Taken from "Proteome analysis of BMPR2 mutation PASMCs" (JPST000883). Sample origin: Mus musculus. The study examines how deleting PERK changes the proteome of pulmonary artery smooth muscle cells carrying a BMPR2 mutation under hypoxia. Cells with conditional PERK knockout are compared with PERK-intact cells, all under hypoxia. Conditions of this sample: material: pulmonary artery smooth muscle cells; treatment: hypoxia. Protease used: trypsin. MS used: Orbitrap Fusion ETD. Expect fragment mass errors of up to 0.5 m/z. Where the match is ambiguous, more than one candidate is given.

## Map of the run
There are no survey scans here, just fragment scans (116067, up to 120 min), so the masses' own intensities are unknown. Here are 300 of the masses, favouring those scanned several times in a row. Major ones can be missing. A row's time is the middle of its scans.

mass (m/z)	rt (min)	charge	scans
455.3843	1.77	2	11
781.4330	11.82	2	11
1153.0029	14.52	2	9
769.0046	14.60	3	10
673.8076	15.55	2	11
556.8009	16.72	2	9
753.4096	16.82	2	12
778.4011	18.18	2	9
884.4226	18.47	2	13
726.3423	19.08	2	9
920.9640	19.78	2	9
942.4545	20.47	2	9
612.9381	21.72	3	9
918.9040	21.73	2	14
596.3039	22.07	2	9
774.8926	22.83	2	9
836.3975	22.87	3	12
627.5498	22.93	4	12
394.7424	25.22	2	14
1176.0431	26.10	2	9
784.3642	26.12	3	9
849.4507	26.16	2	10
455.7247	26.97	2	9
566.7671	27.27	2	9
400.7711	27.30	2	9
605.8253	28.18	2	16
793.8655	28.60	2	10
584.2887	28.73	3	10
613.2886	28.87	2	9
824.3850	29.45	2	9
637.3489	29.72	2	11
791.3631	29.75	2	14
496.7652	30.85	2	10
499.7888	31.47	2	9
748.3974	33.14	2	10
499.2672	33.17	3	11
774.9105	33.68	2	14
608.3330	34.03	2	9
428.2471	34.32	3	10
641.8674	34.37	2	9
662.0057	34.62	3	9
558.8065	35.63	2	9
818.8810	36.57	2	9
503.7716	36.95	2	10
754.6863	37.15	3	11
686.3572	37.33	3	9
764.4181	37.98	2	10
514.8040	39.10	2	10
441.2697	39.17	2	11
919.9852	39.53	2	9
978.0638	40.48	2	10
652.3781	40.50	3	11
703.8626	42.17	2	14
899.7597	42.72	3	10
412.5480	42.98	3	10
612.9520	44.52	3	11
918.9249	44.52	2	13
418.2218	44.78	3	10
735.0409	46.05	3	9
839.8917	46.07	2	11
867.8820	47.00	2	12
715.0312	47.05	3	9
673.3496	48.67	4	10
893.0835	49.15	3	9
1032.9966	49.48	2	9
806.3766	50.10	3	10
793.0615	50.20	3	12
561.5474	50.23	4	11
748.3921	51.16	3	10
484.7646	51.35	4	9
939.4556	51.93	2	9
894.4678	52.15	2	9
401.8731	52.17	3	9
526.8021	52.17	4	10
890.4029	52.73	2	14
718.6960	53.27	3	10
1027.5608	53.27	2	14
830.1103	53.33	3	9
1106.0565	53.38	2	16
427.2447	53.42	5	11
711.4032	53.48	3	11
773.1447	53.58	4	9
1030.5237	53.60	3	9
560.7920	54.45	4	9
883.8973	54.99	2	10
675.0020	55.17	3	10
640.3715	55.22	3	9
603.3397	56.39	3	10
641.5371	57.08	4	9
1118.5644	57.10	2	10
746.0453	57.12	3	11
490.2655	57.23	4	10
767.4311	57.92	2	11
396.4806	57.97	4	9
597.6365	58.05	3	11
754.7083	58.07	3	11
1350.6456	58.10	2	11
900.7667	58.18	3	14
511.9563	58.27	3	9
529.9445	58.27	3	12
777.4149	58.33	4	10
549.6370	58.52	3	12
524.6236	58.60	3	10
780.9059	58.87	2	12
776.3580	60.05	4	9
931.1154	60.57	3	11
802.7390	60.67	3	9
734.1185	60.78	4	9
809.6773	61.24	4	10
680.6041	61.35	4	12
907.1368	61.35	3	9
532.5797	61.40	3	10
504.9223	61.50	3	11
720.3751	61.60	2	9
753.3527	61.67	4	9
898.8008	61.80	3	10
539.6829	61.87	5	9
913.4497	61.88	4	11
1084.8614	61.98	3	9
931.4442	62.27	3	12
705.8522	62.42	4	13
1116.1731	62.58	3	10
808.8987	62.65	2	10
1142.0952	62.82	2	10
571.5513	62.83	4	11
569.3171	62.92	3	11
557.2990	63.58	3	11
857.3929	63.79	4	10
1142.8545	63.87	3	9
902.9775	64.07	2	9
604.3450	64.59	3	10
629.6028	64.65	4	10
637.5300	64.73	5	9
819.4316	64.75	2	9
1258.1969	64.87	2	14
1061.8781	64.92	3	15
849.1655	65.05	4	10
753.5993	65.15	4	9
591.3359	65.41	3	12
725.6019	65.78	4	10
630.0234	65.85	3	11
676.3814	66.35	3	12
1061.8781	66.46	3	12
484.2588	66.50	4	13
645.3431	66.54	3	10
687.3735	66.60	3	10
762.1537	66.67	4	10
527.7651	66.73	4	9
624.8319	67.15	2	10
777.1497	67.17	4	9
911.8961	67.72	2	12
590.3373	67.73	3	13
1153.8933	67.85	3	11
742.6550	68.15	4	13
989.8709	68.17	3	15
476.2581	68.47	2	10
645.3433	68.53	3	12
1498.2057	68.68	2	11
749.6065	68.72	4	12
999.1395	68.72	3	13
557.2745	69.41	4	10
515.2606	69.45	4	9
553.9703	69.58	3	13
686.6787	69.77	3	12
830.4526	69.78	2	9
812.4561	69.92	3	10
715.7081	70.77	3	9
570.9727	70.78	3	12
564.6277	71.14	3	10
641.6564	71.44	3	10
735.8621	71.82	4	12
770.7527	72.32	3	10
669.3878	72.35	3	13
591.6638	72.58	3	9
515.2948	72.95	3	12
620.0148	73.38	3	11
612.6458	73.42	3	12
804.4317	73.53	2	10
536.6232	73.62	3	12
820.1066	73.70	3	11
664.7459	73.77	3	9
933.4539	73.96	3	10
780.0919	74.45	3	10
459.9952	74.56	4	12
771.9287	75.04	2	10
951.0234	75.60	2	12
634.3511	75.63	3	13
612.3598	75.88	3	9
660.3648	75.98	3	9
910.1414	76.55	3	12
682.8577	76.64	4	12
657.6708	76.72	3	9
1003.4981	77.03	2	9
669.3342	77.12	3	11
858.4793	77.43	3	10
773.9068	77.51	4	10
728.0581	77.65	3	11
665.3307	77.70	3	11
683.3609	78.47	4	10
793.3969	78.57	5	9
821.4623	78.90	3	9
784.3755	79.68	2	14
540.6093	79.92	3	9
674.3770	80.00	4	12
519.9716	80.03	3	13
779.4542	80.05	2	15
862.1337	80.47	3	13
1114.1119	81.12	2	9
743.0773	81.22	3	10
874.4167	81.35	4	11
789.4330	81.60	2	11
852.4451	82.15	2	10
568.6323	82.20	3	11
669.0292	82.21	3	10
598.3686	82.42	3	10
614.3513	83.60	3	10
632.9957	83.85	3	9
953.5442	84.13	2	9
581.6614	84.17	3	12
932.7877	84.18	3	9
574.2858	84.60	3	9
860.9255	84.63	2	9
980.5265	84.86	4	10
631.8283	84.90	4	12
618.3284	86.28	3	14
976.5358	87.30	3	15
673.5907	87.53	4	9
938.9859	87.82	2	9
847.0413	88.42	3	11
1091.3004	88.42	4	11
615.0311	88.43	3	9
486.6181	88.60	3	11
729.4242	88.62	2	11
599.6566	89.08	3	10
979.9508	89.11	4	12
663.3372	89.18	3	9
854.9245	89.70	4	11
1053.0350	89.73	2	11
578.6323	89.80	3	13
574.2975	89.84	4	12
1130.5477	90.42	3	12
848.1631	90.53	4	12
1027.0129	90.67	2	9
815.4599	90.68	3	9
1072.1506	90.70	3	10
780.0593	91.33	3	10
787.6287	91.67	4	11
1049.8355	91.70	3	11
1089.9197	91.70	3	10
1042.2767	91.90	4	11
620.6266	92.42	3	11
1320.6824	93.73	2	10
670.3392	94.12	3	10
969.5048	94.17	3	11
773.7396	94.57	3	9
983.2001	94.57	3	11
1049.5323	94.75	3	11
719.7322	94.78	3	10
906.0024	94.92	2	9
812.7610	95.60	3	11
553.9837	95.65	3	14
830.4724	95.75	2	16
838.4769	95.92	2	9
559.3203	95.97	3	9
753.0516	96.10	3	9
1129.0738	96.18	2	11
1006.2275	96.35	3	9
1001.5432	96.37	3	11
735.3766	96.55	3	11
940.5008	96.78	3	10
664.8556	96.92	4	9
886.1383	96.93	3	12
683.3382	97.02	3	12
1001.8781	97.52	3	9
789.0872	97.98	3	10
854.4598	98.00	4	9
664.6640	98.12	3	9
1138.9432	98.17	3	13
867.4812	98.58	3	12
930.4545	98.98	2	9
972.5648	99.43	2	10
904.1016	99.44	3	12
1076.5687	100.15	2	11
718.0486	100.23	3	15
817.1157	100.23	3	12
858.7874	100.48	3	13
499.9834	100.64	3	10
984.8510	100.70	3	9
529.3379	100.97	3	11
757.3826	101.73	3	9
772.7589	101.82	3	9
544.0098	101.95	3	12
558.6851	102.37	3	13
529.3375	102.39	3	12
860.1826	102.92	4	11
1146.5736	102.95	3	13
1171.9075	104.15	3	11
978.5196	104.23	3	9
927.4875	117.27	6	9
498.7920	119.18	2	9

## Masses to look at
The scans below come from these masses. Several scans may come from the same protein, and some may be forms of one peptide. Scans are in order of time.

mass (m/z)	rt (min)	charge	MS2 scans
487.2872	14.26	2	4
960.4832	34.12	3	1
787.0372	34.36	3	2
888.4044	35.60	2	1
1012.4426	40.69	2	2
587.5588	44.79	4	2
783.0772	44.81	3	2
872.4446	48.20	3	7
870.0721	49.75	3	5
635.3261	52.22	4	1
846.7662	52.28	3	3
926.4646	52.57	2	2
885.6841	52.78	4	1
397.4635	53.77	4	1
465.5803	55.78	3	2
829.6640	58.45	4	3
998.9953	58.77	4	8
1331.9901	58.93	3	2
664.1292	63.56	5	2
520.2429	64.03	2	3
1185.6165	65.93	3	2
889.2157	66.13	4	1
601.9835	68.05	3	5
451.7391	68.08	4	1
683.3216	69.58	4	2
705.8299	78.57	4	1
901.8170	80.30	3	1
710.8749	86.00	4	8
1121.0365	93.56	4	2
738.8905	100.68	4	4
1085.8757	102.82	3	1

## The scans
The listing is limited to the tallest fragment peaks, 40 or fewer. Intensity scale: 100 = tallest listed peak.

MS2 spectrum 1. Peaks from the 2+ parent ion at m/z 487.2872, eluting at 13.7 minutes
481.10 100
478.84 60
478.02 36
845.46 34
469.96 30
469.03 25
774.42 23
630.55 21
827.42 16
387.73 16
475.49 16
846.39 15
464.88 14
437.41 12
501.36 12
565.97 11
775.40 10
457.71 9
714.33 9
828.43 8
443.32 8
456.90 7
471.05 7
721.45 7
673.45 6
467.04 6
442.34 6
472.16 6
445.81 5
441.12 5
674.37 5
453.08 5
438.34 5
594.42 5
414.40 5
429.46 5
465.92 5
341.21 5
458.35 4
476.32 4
Fragment matches: 673.45 is y6; 774.42 is y7; 387.73 is y7^2; 845.46 is y8; 714.33 is b7; 827.42 is b8; 478.02 is precursor-H2O^2; 775.40 is y7+i; 846.39 is y8+i
Best hit: KATADNLIK
Assignment confidence: moderate
From: Enoyl-CoA delta isomerase 1, mitochondrial (Eci1, P42125), if the peptide is right

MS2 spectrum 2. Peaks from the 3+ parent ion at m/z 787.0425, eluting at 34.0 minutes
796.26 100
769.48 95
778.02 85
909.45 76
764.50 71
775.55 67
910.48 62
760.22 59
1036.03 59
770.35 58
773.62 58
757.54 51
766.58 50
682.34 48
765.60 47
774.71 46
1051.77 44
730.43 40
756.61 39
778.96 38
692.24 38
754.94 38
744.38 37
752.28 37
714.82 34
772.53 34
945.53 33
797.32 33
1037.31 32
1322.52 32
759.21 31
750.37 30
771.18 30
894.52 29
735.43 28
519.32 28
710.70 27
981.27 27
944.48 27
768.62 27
Fragment matches: 519.32 is y4; 682.34 is y5; 796.26 is y6; 909.45 is y7; 692.24 is y18^3; 735.43 is y19^3; 944.48 is b9; 1322.52 is b13; 1036.03 is b19^2; 1037.31 is y8 or y18^2; 797.32 is y6+i
Best hit: GVEAARDNMFSGSKINYTENR
Assignment confidence: strong
From: Glucose-6-phosphate isomerase (Gpi, P06745)

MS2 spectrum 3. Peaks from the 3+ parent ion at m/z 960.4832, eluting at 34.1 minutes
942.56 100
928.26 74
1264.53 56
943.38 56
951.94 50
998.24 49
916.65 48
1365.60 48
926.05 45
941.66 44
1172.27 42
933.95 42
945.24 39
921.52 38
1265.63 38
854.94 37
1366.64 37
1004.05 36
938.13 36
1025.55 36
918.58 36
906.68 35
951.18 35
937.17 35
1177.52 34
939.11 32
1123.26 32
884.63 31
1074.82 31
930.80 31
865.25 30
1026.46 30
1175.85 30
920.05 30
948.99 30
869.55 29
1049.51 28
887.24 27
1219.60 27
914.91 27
Fragment matches: no assignments
Best hit: no reliable match

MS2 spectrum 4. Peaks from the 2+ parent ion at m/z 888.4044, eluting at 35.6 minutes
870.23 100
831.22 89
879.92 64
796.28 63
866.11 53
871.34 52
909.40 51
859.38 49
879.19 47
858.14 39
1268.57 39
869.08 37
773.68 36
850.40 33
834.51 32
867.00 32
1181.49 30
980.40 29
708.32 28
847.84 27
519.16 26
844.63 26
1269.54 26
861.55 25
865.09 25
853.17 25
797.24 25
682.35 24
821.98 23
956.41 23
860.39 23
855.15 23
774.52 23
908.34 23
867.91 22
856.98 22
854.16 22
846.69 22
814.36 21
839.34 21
Relative to scan 2, the neutral mass is about 583.31 Da lighter. The peaks in common include scan 2's y4, y5, y6 and y7.
Fragment matches: 519.16 is y4; 682.35 is y5; 796.28 is y6; 909.40 is y7; 1181.49 is y10; 1268.57 is y11; 708.32 is y12^2; 773.68 is y13^2; 980.40 is b9; 821.98 is y14-H2O^2; 839.34 is a8; 879.19 is precursor-H2O^2; 797.24 is y6+i; 1269.54 is y11+i
Best hit: DNMFSGSKINYTENR
Assignment confidence: very strong
From: Glucose-6-phosphate isomerase (Gpi, P06745)

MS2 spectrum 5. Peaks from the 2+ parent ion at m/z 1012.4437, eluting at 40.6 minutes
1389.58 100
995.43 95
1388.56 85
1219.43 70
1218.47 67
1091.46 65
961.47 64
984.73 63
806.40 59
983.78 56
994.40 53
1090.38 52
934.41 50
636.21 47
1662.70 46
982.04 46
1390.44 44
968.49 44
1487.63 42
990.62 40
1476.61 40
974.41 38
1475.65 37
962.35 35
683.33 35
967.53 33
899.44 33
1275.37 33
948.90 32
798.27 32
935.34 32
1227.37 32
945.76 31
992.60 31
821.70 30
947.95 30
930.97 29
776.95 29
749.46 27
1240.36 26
Fragment matches: 636.21 is y6; 749.46 is y7; 806.40 is y8; 934.41 is y9; 930.97 is y16^2; 683.33 is b5; 798.27 is b6; 961.47 is b7; 1090.38 is b8; 1218.47 is b9; 1388.56 is b11; 1475.65 is b12; 935.34 is y9+i; 962.35 is b7+i; 1476.61 is b12+i
Best hit: YKYVEDYEQGLSGETDQ
Assignment confidence: very strong
From: P2X purinoceptor (P2rx4, Q9Z257)

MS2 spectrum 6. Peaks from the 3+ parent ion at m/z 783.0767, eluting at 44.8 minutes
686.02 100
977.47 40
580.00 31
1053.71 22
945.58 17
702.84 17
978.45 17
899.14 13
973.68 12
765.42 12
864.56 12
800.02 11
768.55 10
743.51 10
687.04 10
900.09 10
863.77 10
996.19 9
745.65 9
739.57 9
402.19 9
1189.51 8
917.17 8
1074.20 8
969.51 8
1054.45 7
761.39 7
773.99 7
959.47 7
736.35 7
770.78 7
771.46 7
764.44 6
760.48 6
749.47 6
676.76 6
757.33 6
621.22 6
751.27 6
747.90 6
Fragment matches: 402.19 is y4; 580.00 is y11^2; 686.02 is y13^2; 743.51 is y14^2; 800.02 is y15^2; 863.77 is y16^2; 945.58 is y17^2; 996.19 is y18^2; 1053.71 is y19^2; 621.22 is b5; 749.47 is b6; 977.47 is b8; 1189.51 is b10; 917.17 is b16^2; 973.68 is b17^2; 676.76 is y13-H2O^2; 959.47 is b8-H2O; 702.84 is y19^3 or b12^2; 745.65 is y20^3 or b13^2; 978.45 is b8+i
Best hit: LQDTYKLDPDTISRGELPGTK
Assignment confidence: very strong
From: Prolyl 4-hydroxylase subunit alpha-2 (P4ha2, Q60716)

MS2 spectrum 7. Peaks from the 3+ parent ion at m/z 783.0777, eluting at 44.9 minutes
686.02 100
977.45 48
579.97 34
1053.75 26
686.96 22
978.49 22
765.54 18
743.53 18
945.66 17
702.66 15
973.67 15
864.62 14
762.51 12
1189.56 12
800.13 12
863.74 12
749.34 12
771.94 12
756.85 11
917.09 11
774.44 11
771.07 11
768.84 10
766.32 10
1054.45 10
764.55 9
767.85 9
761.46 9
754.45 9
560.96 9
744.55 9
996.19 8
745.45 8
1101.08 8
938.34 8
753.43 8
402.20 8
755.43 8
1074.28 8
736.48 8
The same precursor as scan 6 and at about the same time. Shared peaks include scan 6's y4, y11^2, y13^2, y14^2, y15^2, y17^2, y18^2 and y19^2.
Fragment matches: 402.20 is y4; 579.97 is y11^2; 686.02 is y13^2; 743.53 is y14^2; 800.13 is y15^2; 945.66 is y17^2; 996.19 is y18^2; 1053.75 is y19^2; 749.34 is b6; 977.45 is b8; 1074.28 is b9; 1189.56 is b10; 917.09 is b16^2; 973.67 is b17^2; 1101.08 is b20^2; 702.66 is b12^2 or y19^3; 978.49 is b8+i
Best hit: LQDTYKLDPDTISRGELPGTK
Assignment confidence: very strong
From: Prolyl 4-hydroxylase subunit alpha-2 (P4ha2, Q60716)

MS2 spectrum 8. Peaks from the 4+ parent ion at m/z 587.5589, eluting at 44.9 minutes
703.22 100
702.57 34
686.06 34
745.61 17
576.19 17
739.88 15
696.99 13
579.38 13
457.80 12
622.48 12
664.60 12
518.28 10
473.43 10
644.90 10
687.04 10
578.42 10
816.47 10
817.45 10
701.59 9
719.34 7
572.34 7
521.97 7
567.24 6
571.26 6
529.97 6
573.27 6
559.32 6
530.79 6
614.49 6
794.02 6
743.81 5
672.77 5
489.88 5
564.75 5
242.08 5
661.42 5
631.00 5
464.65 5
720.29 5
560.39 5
Fragment matches: 701.59 is y7; 686.06 is y13^2; 457.80 is y13^3; 664.60 is y18^3; 242.08 is b2; 702.57 is b12^2; 745.61 is y20^3 or b13^2
Best hit: LQDTYKLDPDTISRGELPGTK
Assignment confidence: very strong
From: Prolyl 4-hydroxylase subunit alpha-2 (P4ha2, Q60716)

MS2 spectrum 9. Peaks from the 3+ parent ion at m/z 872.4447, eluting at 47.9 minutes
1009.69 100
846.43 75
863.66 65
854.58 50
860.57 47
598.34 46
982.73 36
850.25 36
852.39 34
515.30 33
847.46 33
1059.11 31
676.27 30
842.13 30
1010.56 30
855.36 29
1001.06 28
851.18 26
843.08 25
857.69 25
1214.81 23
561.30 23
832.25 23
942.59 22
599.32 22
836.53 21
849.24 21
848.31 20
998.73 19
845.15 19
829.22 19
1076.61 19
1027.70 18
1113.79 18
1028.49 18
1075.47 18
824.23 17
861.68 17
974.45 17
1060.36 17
Fragment matches: no assignments
Best hit: unknown

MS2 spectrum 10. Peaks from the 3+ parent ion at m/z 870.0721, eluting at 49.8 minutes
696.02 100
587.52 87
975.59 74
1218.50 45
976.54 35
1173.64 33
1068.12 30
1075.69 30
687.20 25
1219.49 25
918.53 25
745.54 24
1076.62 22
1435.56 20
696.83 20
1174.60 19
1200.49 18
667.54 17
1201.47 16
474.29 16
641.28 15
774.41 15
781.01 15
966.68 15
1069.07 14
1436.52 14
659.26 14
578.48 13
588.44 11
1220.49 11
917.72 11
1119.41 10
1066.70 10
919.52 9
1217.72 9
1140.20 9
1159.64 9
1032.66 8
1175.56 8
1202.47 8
Fragment matches: 917.72 is y10; 696.02 is y17^2; 641.28 is y25^3; 1218.50 is b17; 1200.49 is b17-H2O; 1201.47 is b17-H2O+i; 1219.49 is b17+i
Best hit: AAGAM[+15.9949]AGAAGGSGAGGSGGASGSGPSGLGSGSKK
Assignment confidence: weak
From: Doublesex- and mab-3-related transcription factor 1 (Dmrt1, Q9QZ59), if the peptide is right

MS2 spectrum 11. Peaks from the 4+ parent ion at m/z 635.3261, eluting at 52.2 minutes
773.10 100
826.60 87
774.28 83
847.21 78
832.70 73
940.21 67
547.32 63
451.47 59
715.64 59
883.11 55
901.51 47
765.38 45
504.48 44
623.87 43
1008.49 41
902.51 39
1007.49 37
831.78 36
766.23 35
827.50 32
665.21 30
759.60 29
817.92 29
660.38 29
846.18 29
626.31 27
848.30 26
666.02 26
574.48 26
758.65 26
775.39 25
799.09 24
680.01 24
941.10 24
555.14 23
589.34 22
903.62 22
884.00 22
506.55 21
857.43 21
Fragment matches: 547.32 is y5; 660.38 is y6; 680.01 is y12^2; 715.64 is y13^2; 773.10 is y14^2; 846.18 is y15^2; 847.21 is b8; 555.14 is b10^2; 826.60 is b15^2; 883.11 is b16^2; 940.21 is b17^2; 848.30 is b8+i
Best hit: GSVKPYTNFDAERDALNIETAVK
Assignment confidence: very strong
From: Annexin A2 (Anxa2, P07356)

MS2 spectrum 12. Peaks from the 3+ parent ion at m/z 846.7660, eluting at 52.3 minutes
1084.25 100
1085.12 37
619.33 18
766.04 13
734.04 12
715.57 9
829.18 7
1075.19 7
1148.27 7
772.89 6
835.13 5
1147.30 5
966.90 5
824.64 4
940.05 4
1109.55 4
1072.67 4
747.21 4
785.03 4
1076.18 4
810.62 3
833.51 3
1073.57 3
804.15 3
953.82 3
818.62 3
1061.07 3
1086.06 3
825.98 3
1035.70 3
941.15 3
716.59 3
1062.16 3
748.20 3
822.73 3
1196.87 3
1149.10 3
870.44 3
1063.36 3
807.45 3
Same neutral mass as scan 11, in a different charge state and at about the same time. Recurring here: that scan's b17^2, y13^2 and y14^2.
Fragment matches: 715.57 is y13^2; 772.89 is y14^2; 1035.70 is y18^2; 1084.25 is y19^2; 1148.27 is y20^2; 766.04 is y20^3; 1109.55 is b10; 940.05 is b17^2; 1061.07 is b19^2
Best hit: GSVKPYTNFDAERDALNIETAVK
Assignment confidence: very strong
From: Annexin A2 (Anxa2, P07356)

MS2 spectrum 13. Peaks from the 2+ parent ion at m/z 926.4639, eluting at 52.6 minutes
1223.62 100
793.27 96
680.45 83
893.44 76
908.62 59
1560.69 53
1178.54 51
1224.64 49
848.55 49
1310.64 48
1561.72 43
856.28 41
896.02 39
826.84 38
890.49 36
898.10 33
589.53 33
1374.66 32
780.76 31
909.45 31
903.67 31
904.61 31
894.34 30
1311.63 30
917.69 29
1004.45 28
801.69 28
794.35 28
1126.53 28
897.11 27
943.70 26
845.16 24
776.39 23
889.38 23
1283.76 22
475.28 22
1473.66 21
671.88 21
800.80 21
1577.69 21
Fragment matches: 475.28 is y4; 848.55 is y7; 1126.53 is y9; 1223.62 is y10; 1310.64 is y11; 1473.66 is y12; 1560.69 is y13; 845.16 is y14^2; 889.38 is b7; 1004.45 is b8; 1577.69 is b13; 917.69 is precursor-H2O^2; 1224.64 is y10+i; 1311.63 is y11+i; 1561.72 is y13+i
Best hit: YKSYSPYDMLESIKK
Assignment confidence: very strong
From: Annexin A2 (Anxa2, P07356)

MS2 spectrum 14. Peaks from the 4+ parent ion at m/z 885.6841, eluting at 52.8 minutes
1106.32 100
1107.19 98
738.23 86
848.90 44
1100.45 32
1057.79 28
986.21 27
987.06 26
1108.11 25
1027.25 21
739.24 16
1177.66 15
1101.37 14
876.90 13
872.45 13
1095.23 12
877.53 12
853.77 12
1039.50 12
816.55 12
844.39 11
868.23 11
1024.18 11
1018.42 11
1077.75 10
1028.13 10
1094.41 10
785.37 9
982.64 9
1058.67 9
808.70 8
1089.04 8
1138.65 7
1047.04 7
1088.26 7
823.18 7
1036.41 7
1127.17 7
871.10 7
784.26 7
Fragment matches: 1027.25 is y18^2; 808.70 is y21^3; 1057.79 is y27^3; 1039.50 is y9-NH3; 871.10 is b15-H2O^2; 1100.45 is y28^3 or b9-NH3
Best hit: QLQTLFQEEKELGTLHTEETQEGSQKHEEL
Assignment confidence: weak
From: UDP-glucose:glycoprotein glucosyltransferase 1 (Uggt1, Q6P5E4), if the peptide is right

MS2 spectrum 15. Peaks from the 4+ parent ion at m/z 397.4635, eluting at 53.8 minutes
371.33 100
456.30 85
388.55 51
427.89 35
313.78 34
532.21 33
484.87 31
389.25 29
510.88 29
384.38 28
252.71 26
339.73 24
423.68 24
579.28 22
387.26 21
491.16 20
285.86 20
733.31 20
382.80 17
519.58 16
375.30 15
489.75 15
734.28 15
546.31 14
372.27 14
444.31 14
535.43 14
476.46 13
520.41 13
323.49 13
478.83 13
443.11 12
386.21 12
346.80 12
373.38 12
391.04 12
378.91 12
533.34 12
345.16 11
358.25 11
Fragment matches: 313.78 is y6^2; 371.33 is y7^2; 427.89 is y8^2; 484.87 is y9^2; 532.21 is b4; 733.31 is b6; 423.68 is b7^2; 533.34 is b4+i
Best hit: VWFVSNIDGTHIAK
Assignment confidence: strong
From: Glucose-6-phosphate isomerase (Gpi, P06745)

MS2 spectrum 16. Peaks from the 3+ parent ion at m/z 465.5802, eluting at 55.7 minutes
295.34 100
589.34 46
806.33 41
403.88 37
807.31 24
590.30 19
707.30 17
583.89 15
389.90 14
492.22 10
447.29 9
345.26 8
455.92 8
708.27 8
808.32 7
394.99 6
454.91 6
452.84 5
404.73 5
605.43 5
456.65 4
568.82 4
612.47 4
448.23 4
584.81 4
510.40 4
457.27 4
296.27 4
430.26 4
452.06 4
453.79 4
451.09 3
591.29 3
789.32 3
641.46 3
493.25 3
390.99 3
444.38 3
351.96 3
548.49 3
Fragment matches: 345.26 is y3; 492.22 is y4; 589.34 is y5; 295.34 is y5^2; 612.47 is y10^2; 447.29 is b4; 707.30 is b6; 806.33 is b7; 403.88 is b7^2; 789.32 is b7-NH3; 493.25 is y4+i; 590.30 is y5+i; 708.27 is b6+i; 807.31 is b7+i
Best hit: NGFKMEVPFAVR
Assignment confidence: very strong
From: Glia-derived nexin (Serpine2, Q07235)

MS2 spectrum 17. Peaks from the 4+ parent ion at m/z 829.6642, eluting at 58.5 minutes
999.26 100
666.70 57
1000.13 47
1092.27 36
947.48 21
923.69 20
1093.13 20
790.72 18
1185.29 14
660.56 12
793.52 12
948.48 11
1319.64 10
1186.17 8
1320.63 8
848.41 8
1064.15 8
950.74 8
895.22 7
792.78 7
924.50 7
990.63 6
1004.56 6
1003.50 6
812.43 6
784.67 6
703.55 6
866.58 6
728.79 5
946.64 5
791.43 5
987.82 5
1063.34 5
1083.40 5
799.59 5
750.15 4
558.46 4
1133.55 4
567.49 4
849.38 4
Fragment matches: 950.74 is y17^2; 999.26 is y18^2; 666.70 is y18^3; 1092.27 is y20^2; 1185.29 is y21^2; 790.72 is y21^3; 848.41 is b8; 947.48 is b9; 1133.55 is b10; 567.49 is b10^2; 1319.64 is b12; 660.56 is b12^2 or y18-H2O^3; 849.38 is b8+i; 948.48 is b9+i; 1320.63 is b12+i
Best hit: VDHQTGPIVWGEPGTNGQHAFYQLIHQGTK
Assignment confidence: strong
From: Glucose-6-phosphate isomerase (Gpi, P06745)

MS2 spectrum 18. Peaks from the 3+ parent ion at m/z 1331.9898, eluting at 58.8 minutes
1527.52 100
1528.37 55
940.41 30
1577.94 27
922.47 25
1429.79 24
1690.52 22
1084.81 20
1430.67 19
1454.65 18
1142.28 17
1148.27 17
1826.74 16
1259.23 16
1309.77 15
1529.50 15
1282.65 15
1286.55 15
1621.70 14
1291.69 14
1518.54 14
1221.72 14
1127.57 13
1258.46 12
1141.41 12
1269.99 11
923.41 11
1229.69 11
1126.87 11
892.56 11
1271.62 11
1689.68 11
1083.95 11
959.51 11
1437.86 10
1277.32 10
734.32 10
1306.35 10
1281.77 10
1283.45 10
Fragment matches: 1229.69 is y11; 1429.79 is y13; 1083.95 is y19^2; 1148.27 is y20^2; 1269.99 is y23^2; 1527.52 is y28^2; 1577.94 is y29^2; 1621.70 is y30^2; 1689.68 is y31^2; 940.41 is b9; 1221.72 is b12; 1826.74 is b18; 1282.65 is b24^2; 734.32 is b7-H2O; 922.47 is b9-H2O or b26^3; 1518.54 is b28^2 or y28-H2O^2; 1430.67 is y13+i
Best hit: LSLEGDHSTPPSAYGSVKPYTNFDAERDALNIETAVK selected as M+1
Assignment confidence: strong
From: Annexin A2 (Anxa2, P07356)

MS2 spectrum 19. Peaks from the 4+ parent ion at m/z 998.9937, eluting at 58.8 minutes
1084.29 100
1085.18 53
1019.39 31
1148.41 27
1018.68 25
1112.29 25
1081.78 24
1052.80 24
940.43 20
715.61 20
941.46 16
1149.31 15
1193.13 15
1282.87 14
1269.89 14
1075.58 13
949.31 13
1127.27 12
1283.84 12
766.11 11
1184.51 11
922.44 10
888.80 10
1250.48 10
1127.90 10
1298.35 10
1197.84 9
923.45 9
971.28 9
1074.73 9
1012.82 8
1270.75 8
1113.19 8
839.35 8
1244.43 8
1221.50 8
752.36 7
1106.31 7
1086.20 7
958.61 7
Compared with scan 12, this peptide measures about 1454.67 Da heavier. Recurring here: scan 12's y13^2, y19^2 and y20^2.
Fragment matches: 958.61 is y9; 715.61 is y13^2; 1084.29 is y19^2; 1148.41 is y20^2; 1197.84 is y21^2; 1269.89 is y23^2; 1018.68 is y28^3; 1184.51 is y33^3; 752.36 is b7; 839.35 is b8; 940.43 is b9; 1221.50 is b12; 1282.87 is b24^2; 1019.39 is b10-H2O; 922.44 is b9-H2O or b26^3
Best hit: LSLEGDHSTPPSAYGSVKPYTNFDAERDALNIETAVK
Assignment confidence: strong
From: Annexin A2 (Anxa2, P07356)

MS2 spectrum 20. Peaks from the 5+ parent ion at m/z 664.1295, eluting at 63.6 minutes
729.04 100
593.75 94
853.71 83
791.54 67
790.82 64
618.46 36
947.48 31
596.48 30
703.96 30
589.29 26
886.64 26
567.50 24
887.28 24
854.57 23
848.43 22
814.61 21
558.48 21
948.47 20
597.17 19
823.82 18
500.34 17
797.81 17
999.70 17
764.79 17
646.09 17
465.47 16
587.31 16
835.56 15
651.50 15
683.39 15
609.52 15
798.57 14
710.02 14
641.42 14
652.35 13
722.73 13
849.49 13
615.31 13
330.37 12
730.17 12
Against scan 17, the neutral mass is about 0.98 Da heavier. Recurring here: that scan's b8, b9, b10^2, y18^2 and y21^3.
Fragment matches: 683.39 is y6; 814.61 is y14^2; 999.70 is y18^2; 710.02 is y19^3; 729.04 is y20^3; 790.82 is y21^3; 848.43 is b8; 947.48 is b9; 567.50 is b10^2; 849.49 is b8+i; 948.47 is b9+i
Best hit: VDHQTGPIVWGEPGTN[+0.9840]GQHAFYQLIHQGTK
Assignment confidence: moderate
Close rivals: VDHQTGPIVWGEPGTNGQHAFYQ[+0.9840]LIHQGTK (very weak)
These differ only in where the modification sits.
From: Glucose-6-phosphate isomerase (Gpi, P06745), if the peptide is right

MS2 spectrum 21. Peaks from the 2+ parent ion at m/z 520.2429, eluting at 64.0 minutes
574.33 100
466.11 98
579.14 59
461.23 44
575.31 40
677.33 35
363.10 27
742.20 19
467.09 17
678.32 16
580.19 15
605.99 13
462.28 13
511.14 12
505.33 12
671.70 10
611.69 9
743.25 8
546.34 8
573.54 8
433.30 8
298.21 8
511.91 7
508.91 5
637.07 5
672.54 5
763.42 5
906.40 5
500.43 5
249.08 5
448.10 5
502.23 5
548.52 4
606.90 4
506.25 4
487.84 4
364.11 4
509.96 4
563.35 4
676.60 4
Fragment matches: 249.08 is y2; 363.10 is y4; 466.11 is y5; 579.14 is y6; 742.20 is y7; 298.21 is b3; 461.23 is b4; 574.33 is b5; 677.33 is b6; 906.40 is b9; 448.10 is y5-H2O; 433.30 is a4; 546.34 is a5; 763.42 is a8; 511.14 is precursor-H2O^2; 364.11 is y4+i; 462.28 is b4+i; 467.09 is y5+i; 575.31 is b5+i; 580.19 is y6+i; 678.32 is b6+i; 743.25 is y7+i
Best hit: ALLYLCGGDD
Assignment confidence: very strong
From: Annexin A2 (Anxa2, P07356)

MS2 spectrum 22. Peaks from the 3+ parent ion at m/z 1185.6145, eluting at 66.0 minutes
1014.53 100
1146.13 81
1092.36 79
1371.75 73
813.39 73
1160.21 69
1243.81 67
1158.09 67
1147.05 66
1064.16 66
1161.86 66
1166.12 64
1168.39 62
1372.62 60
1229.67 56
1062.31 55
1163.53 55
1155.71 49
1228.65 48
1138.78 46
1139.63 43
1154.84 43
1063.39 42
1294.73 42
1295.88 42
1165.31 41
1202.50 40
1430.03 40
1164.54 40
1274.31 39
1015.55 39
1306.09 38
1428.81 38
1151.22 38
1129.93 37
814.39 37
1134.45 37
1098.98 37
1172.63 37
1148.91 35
Fragment matches: 813.39 is y8; 1014.53 is y10; 1228.65 is y12; 1092.36 is y21^2; 1428.81 is b13; 1163.53 is b21^2; 814.39 is y8+i; 1015.55 is y10+i
Best hit: LITKPQNLNDAYGPPSNFLEIDVSNPQTVGVGR selected as M+1
Assignment confidence: very weak
Close rivals: LITKPQNLNDAYGPPSN[+0.9840]FLEIDVSNPQTVGVGR (very weak)
From: Sorting nexin-3 (Snx3, O70492), if the peptide is right

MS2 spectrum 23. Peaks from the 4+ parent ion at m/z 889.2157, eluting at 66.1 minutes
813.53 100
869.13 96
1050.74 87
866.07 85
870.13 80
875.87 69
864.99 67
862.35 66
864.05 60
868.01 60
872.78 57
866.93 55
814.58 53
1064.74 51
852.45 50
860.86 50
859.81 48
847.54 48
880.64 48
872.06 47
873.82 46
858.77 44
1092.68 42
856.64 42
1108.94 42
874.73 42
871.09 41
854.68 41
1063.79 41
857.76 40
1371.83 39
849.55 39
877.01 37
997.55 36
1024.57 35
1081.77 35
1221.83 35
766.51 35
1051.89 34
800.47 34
Fragment matches: 813.53 is y8; 866.07 is y16^2; 1063.79 is y20^2; 814.58 is y8+i
Best hit: LITKPQNLNDAYGPPSNFLEIDVSNPQTVGVGR
Assignment confidence: weak
From: Sorting nexin-3 (Snx3, O70492), if the peptide is right

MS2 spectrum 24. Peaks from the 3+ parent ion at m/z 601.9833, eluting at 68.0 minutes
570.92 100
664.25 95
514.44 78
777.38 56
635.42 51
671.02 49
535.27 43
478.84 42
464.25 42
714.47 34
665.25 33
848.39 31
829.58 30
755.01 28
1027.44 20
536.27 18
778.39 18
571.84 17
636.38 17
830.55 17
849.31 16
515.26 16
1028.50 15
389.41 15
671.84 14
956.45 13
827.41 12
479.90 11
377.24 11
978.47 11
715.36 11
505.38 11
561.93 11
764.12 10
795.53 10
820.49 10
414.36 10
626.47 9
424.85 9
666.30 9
Fragment matches: 377.24 is y3; 464.25 is y4; 535.27 is y5; 664.25 is y6; 777.38 is y7; 389.41 is y7^2; 848.39 is y8; 424.85 is y8^2; 795.53 is y14^2; 827.41 is b7; 414.36 is b7^2; 956.45 is b8; 478.84 is b8^2; 1027.44 is b9; 514.44 is b9^2; 570.92 is b10^2; 635.42 is b11^2; 671.02 is b12^2; 714.47 is b13^2; 764.12 is b14^2; 829.58 is b15^2; 505.38 is b9-H2O^2; 561.93 is b10-H2O^2; 626.47 is b11-H2O^2; 755.01 is b14-H2O^2; 820.49 is b15-H2O^2; 536.27 is y5+i; 665.25 is y6+i; 778.39 is y7+i; 849.31 is y8+i; 1028.50 is b9+i
Best hit: TIRPMDIEAIEASVMK
Assignment confidence: very strong
From: Pyruvate dehydrogenase E1 component subunit beta, mitochondrial (Pdhb, Q9D051)

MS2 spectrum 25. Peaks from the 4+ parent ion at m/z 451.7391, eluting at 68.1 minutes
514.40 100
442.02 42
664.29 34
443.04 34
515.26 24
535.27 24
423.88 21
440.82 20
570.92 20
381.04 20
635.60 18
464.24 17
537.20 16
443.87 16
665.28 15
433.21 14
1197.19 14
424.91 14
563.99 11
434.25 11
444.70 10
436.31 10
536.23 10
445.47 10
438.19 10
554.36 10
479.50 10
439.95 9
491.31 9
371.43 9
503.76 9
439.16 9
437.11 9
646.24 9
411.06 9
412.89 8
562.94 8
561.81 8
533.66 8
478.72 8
Same neutral mass as scan 24, in a different charge state and at about the same time. The peaks in common include scan 24's b8^2, b9^2, b10^2, b11^2, y4, y5 and y6.
Fragment matches: 464.24 is y4; 535.27 is y5; 664.29 is y6; 478.72 is b8^2; 514.40 is b9^2; 570.92 is b10^2; 635.60 is b11^2; 646.24 is y6-H2O; 561.81 is b10-H2O^2; 536.23 is y5+i; 665.28 is y6+i
Best hit: TIRPMDIEAIEASVMK
Assignment confidence: strong
From: Pyruvate dehydrogenase E1 component subunit beta, mitochondrial (Pdhb, Q9D051)

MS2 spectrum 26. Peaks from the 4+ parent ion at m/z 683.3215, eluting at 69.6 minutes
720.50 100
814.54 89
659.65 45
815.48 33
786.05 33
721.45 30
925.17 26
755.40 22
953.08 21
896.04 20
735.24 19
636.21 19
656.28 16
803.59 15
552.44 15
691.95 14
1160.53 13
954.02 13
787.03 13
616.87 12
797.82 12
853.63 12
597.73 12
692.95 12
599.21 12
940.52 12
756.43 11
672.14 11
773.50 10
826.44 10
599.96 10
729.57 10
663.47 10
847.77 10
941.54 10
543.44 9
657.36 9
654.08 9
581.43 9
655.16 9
Fragment matches: 663.47 is y10^2; 691.95 is y11^2; 720.50 is y12^2; 786.05 is y13^2; 814.54 is y14^2; 896.04 is y15^2; 597.73 is y15^3; 659.65 is y17^3; 735.24 is y19^3; 853.63 is y22^3; 656.28 is b6; 755.40 is b7; 826.44 is b8; 940.52 is b9; 1160.53 is b11; 953.08 is y16^2 or b18-H2O^2; 756.43 is b7+i
Best hit: TAELLQVANYGMGGQYEPHFDFSR
Assignment confidence: very strong
From: Prolyl 4-hydroxylase subunit alpha-2 (P4ha2, Q60716)

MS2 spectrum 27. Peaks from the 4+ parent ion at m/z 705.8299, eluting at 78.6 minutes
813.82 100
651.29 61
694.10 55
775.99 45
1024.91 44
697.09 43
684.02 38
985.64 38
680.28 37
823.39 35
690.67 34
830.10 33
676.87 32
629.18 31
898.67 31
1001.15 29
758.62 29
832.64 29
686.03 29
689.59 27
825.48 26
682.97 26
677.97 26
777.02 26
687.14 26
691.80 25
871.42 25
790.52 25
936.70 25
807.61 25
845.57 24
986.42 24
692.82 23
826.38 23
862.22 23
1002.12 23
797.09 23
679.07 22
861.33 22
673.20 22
Fragment matches: 775.99 is y13^2; 832.64 is y14^2; 936.70 is b17^2; 1001.15 is b18^2
Best hit: IGGELEEQAVMLDDFSHELESTQSR
Assignment confidence: weak
From: Syntaxin-6 (Stx6, Q9JKK1), if the peptide is right

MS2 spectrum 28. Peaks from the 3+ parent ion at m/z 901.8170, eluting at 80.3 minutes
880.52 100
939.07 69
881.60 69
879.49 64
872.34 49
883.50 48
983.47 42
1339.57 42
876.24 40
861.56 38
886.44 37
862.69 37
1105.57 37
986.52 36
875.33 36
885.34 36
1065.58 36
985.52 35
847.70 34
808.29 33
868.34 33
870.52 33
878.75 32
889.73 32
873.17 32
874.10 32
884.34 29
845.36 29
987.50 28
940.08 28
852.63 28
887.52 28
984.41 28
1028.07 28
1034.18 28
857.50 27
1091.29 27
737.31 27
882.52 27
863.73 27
Fragment matches: no assignments
Best hit: none found

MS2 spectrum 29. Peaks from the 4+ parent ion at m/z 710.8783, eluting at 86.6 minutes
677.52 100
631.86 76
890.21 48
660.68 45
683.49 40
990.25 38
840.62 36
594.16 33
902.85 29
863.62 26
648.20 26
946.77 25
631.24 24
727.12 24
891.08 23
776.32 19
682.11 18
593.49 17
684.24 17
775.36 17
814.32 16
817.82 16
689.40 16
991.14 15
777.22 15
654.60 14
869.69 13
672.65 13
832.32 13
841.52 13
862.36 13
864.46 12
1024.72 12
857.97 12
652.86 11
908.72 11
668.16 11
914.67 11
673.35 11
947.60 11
Fragment matches: 775.36 is y8; 862.36 is y9; 677.52 is b13^2; 727.12 is b14^2; 840.62 is b16^2; 890.21 is b17^2; 946.77 is b18^2; 990.25 is b19^2
Best hit: VLEDALAAIGREDVVQVLSSPAESSSVV
Assignment confidence: strong
From: Death domain-containing membrane protein NRADD (Nradd, Q8CJ26)

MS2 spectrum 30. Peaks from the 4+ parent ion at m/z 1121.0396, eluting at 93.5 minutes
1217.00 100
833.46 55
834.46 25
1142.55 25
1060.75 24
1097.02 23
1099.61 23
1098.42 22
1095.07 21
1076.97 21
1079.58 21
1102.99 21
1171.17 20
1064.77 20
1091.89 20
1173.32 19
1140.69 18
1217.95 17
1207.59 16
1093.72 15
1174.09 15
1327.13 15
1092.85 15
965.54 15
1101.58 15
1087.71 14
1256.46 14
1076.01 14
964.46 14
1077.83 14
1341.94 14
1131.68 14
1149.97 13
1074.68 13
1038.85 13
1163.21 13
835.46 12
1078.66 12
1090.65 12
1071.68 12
Fragment matches: 833.46 is y7; 964.46 is y8; 1207.59 is y10; 1217.00 is b33^3; 834.46 is y7+i
Best hit: LLMMGEPAKGWQELAGHLGYQAEAVETMAC[+57.0215]DQMPAYTLLR selected as M+1
Assignment confidence: weak
From: Death domain-containing membrane protein NRADD (Nradd, Q8CJ26), if the peptide is right

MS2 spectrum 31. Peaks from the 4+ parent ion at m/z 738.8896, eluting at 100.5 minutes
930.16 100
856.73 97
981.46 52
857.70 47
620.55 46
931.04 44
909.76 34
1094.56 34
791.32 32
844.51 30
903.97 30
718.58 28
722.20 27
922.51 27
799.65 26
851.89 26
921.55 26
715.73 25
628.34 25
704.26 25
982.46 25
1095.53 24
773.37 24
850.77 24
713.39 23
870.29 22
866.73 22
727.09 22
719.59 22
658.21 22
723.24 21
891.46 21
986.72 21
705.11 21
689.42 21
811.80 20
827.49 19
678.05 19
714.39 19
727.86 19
Fragment matches: 799.65 is y13^2; 856.73 is y14^2; 930.16 is y15^2; 986.72 is y16^2; 909.76 is y23^3; 981.46 is b9; 1094.56 is b10; 620.55 is y15^3 or y10^2; 982.46 is b9+i; 1095.53 is b10+i
Best hit: IIGPLEDNELFNQDDFHLLENIILK
Assignment confidence: strong
From: UDP-glucose:glycoprotein glucosyltransferase 1 (Uggt1, Q6P5E4)

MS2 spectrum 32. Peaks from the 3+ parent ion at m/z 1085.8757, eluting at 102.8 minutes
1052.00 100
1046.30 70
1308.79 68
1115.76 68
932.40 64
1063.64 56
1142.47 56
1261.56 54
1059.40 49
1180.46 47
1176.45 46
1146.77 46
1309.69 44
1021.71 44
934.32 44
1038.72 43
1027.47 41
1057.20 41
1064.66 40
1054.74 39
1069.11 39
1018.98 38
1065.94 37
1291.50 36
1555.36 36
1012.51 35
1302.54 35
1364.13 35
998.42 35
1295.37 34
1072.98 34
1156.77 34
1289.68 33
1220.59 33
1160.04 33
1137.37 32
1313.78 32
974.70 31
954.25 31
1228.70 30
Fragment matches: 932.40 is y8; 1146.77 is y10; 1261.56 is y11; 1308.79 is y24^2; 998.42 is b18^2; 1555.36 is b28^2
Best hit: YSEFLPTMQSAQALVTQVDTLSNDIDQLK
Assignment confidence: weak
From: Centromere/kinetochore protein zw10 homolog (Zw10, O54692), if the peptide is right

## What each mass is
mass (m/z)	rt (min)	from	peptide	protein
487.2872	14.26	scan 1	KATADNLIK (uncertain)	Eci1, if the peptide is right
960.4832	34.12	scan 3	no label	-
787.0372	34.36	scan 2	GVEAARDNMFSGSKINYTENR	Gpi
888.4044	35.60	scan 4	DNMFSGSKINYTENR	Gpi
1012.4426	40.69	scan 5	YKYVEDYEQGLSGETDQ	P2rx4
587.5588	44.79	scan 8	LQDTYKLDPDTISRGELPGTK	P4ha2
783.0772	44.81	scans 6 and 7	LQDTYKLDPDTISRGELPGTK	P4ha2
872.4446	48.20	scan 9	no label	-
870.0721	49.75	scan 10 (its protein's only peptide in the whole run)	AAGAM[+15.9949]AGAAGGSGAGGSGGASGSGPSGLGSGSKK (uncertain)	Dmrt1, if the peptide is right (rests on one peptide)
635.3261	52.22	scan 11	GSVKPYTNFDAERDALNIETAVK	Anxa2
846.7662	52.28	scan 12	GSVKPYTNFDAERDALNIETAVK	Anxa2
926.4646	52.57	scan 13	YKSYSPYDMLESIKK	Anxa2
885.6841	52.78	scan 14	QLQTLFQEEKELGTLHTEETQEGSQKHEEL (uncertain)	Uggt1, if the peptide is right
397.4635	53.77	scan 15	VWFVSNIDGTHIAK	Gpi
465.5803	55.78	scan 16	NGFKMEVPFAVR	Serpine2
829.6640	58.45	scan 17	VDHQTGPIVWGEPGTNGQHAFYQLIHQGTK	Gpi
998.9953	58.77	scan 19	LSLEGDHSTPPSAYGSVKPYTNFDAERDALNIETAVK	Anxa2
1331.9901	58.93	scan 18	LSLEGDHSTPPSAYGSVKPYTNFDAERDALNIETAVK selected as M+1	Anxa2
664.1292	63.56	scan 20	VDHQTGPIVWGEPGTN[+0.9840]GQHAFYQLIHQGTK (uncertain)	Gpi, if the peptide is right
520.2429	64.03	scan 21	ALLYLCGGDD	Anxa2
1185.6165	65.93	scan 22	LITKPQNLNDAYGPPSNFLEIDVSNPQTVGVGR selected as M+1 (only a guess)	Snx3, if the peptide is right
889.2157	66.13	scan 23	LITKPQNLNDAYGPPSNFLEIDVSNPQTVGVGR (uncertain)	Snx3, if the peptide is right
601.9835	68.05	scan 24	TIRPMDIEAIEASVMK	Pdhb
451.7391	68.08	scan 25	TIRPMDIEAIEASVMK	Pdhb
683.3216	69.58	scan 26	TAELLQVANYGMGGQYEPHFDFSR	P4ha2
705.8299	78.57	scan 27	IGGELEEQAVMLDDFSHELESTQSR (uncertain)	Stx6, if the peptide is right
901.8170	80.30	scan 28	no label	-
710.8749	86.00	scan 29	VLEDALAAIGREDVVQVLSSPAESSSVV	Nradd
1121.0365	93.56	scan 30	LLMMGEPAKGWQELAGHLGYQAEAVETMAC[+57.0215]DQMPAYTLLR selected as M+1 (uncertain)	Nradd, if the peptide is right
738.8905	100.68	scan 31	IIGPLEDNELFNQDDFHLLENIILK	Uggt1
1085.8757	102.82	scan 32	YSEFLPTMQSAQALVTQVDTLSNDIDQLK (uncertain)	Zw10, if the peptide is right

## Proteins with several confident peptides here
- Scans 2, 4, 15 and 17: 4 peptides of Glucose-6-phosphate isomerase (Gpi, P06745). These scans cover residues 76-96, 181-194 and 371-400 of its 558 residues. Scan 20 may belong here too.
- Scans 6, 7, 8 and 26: 2 peptides of Prolyl 4-hydroxylase subunit alpha-2 (P4ha2, Q60716). These scans cover residues 141-161 and 414-437 of its 537 residues.
- Scans 11, 12, 13, 18, 19 and 21: 4 peptides of Annexin A2 (Anxa2, P07356). These scans cover residues 11-47, 232-246 and 330-339 of its 339 residues.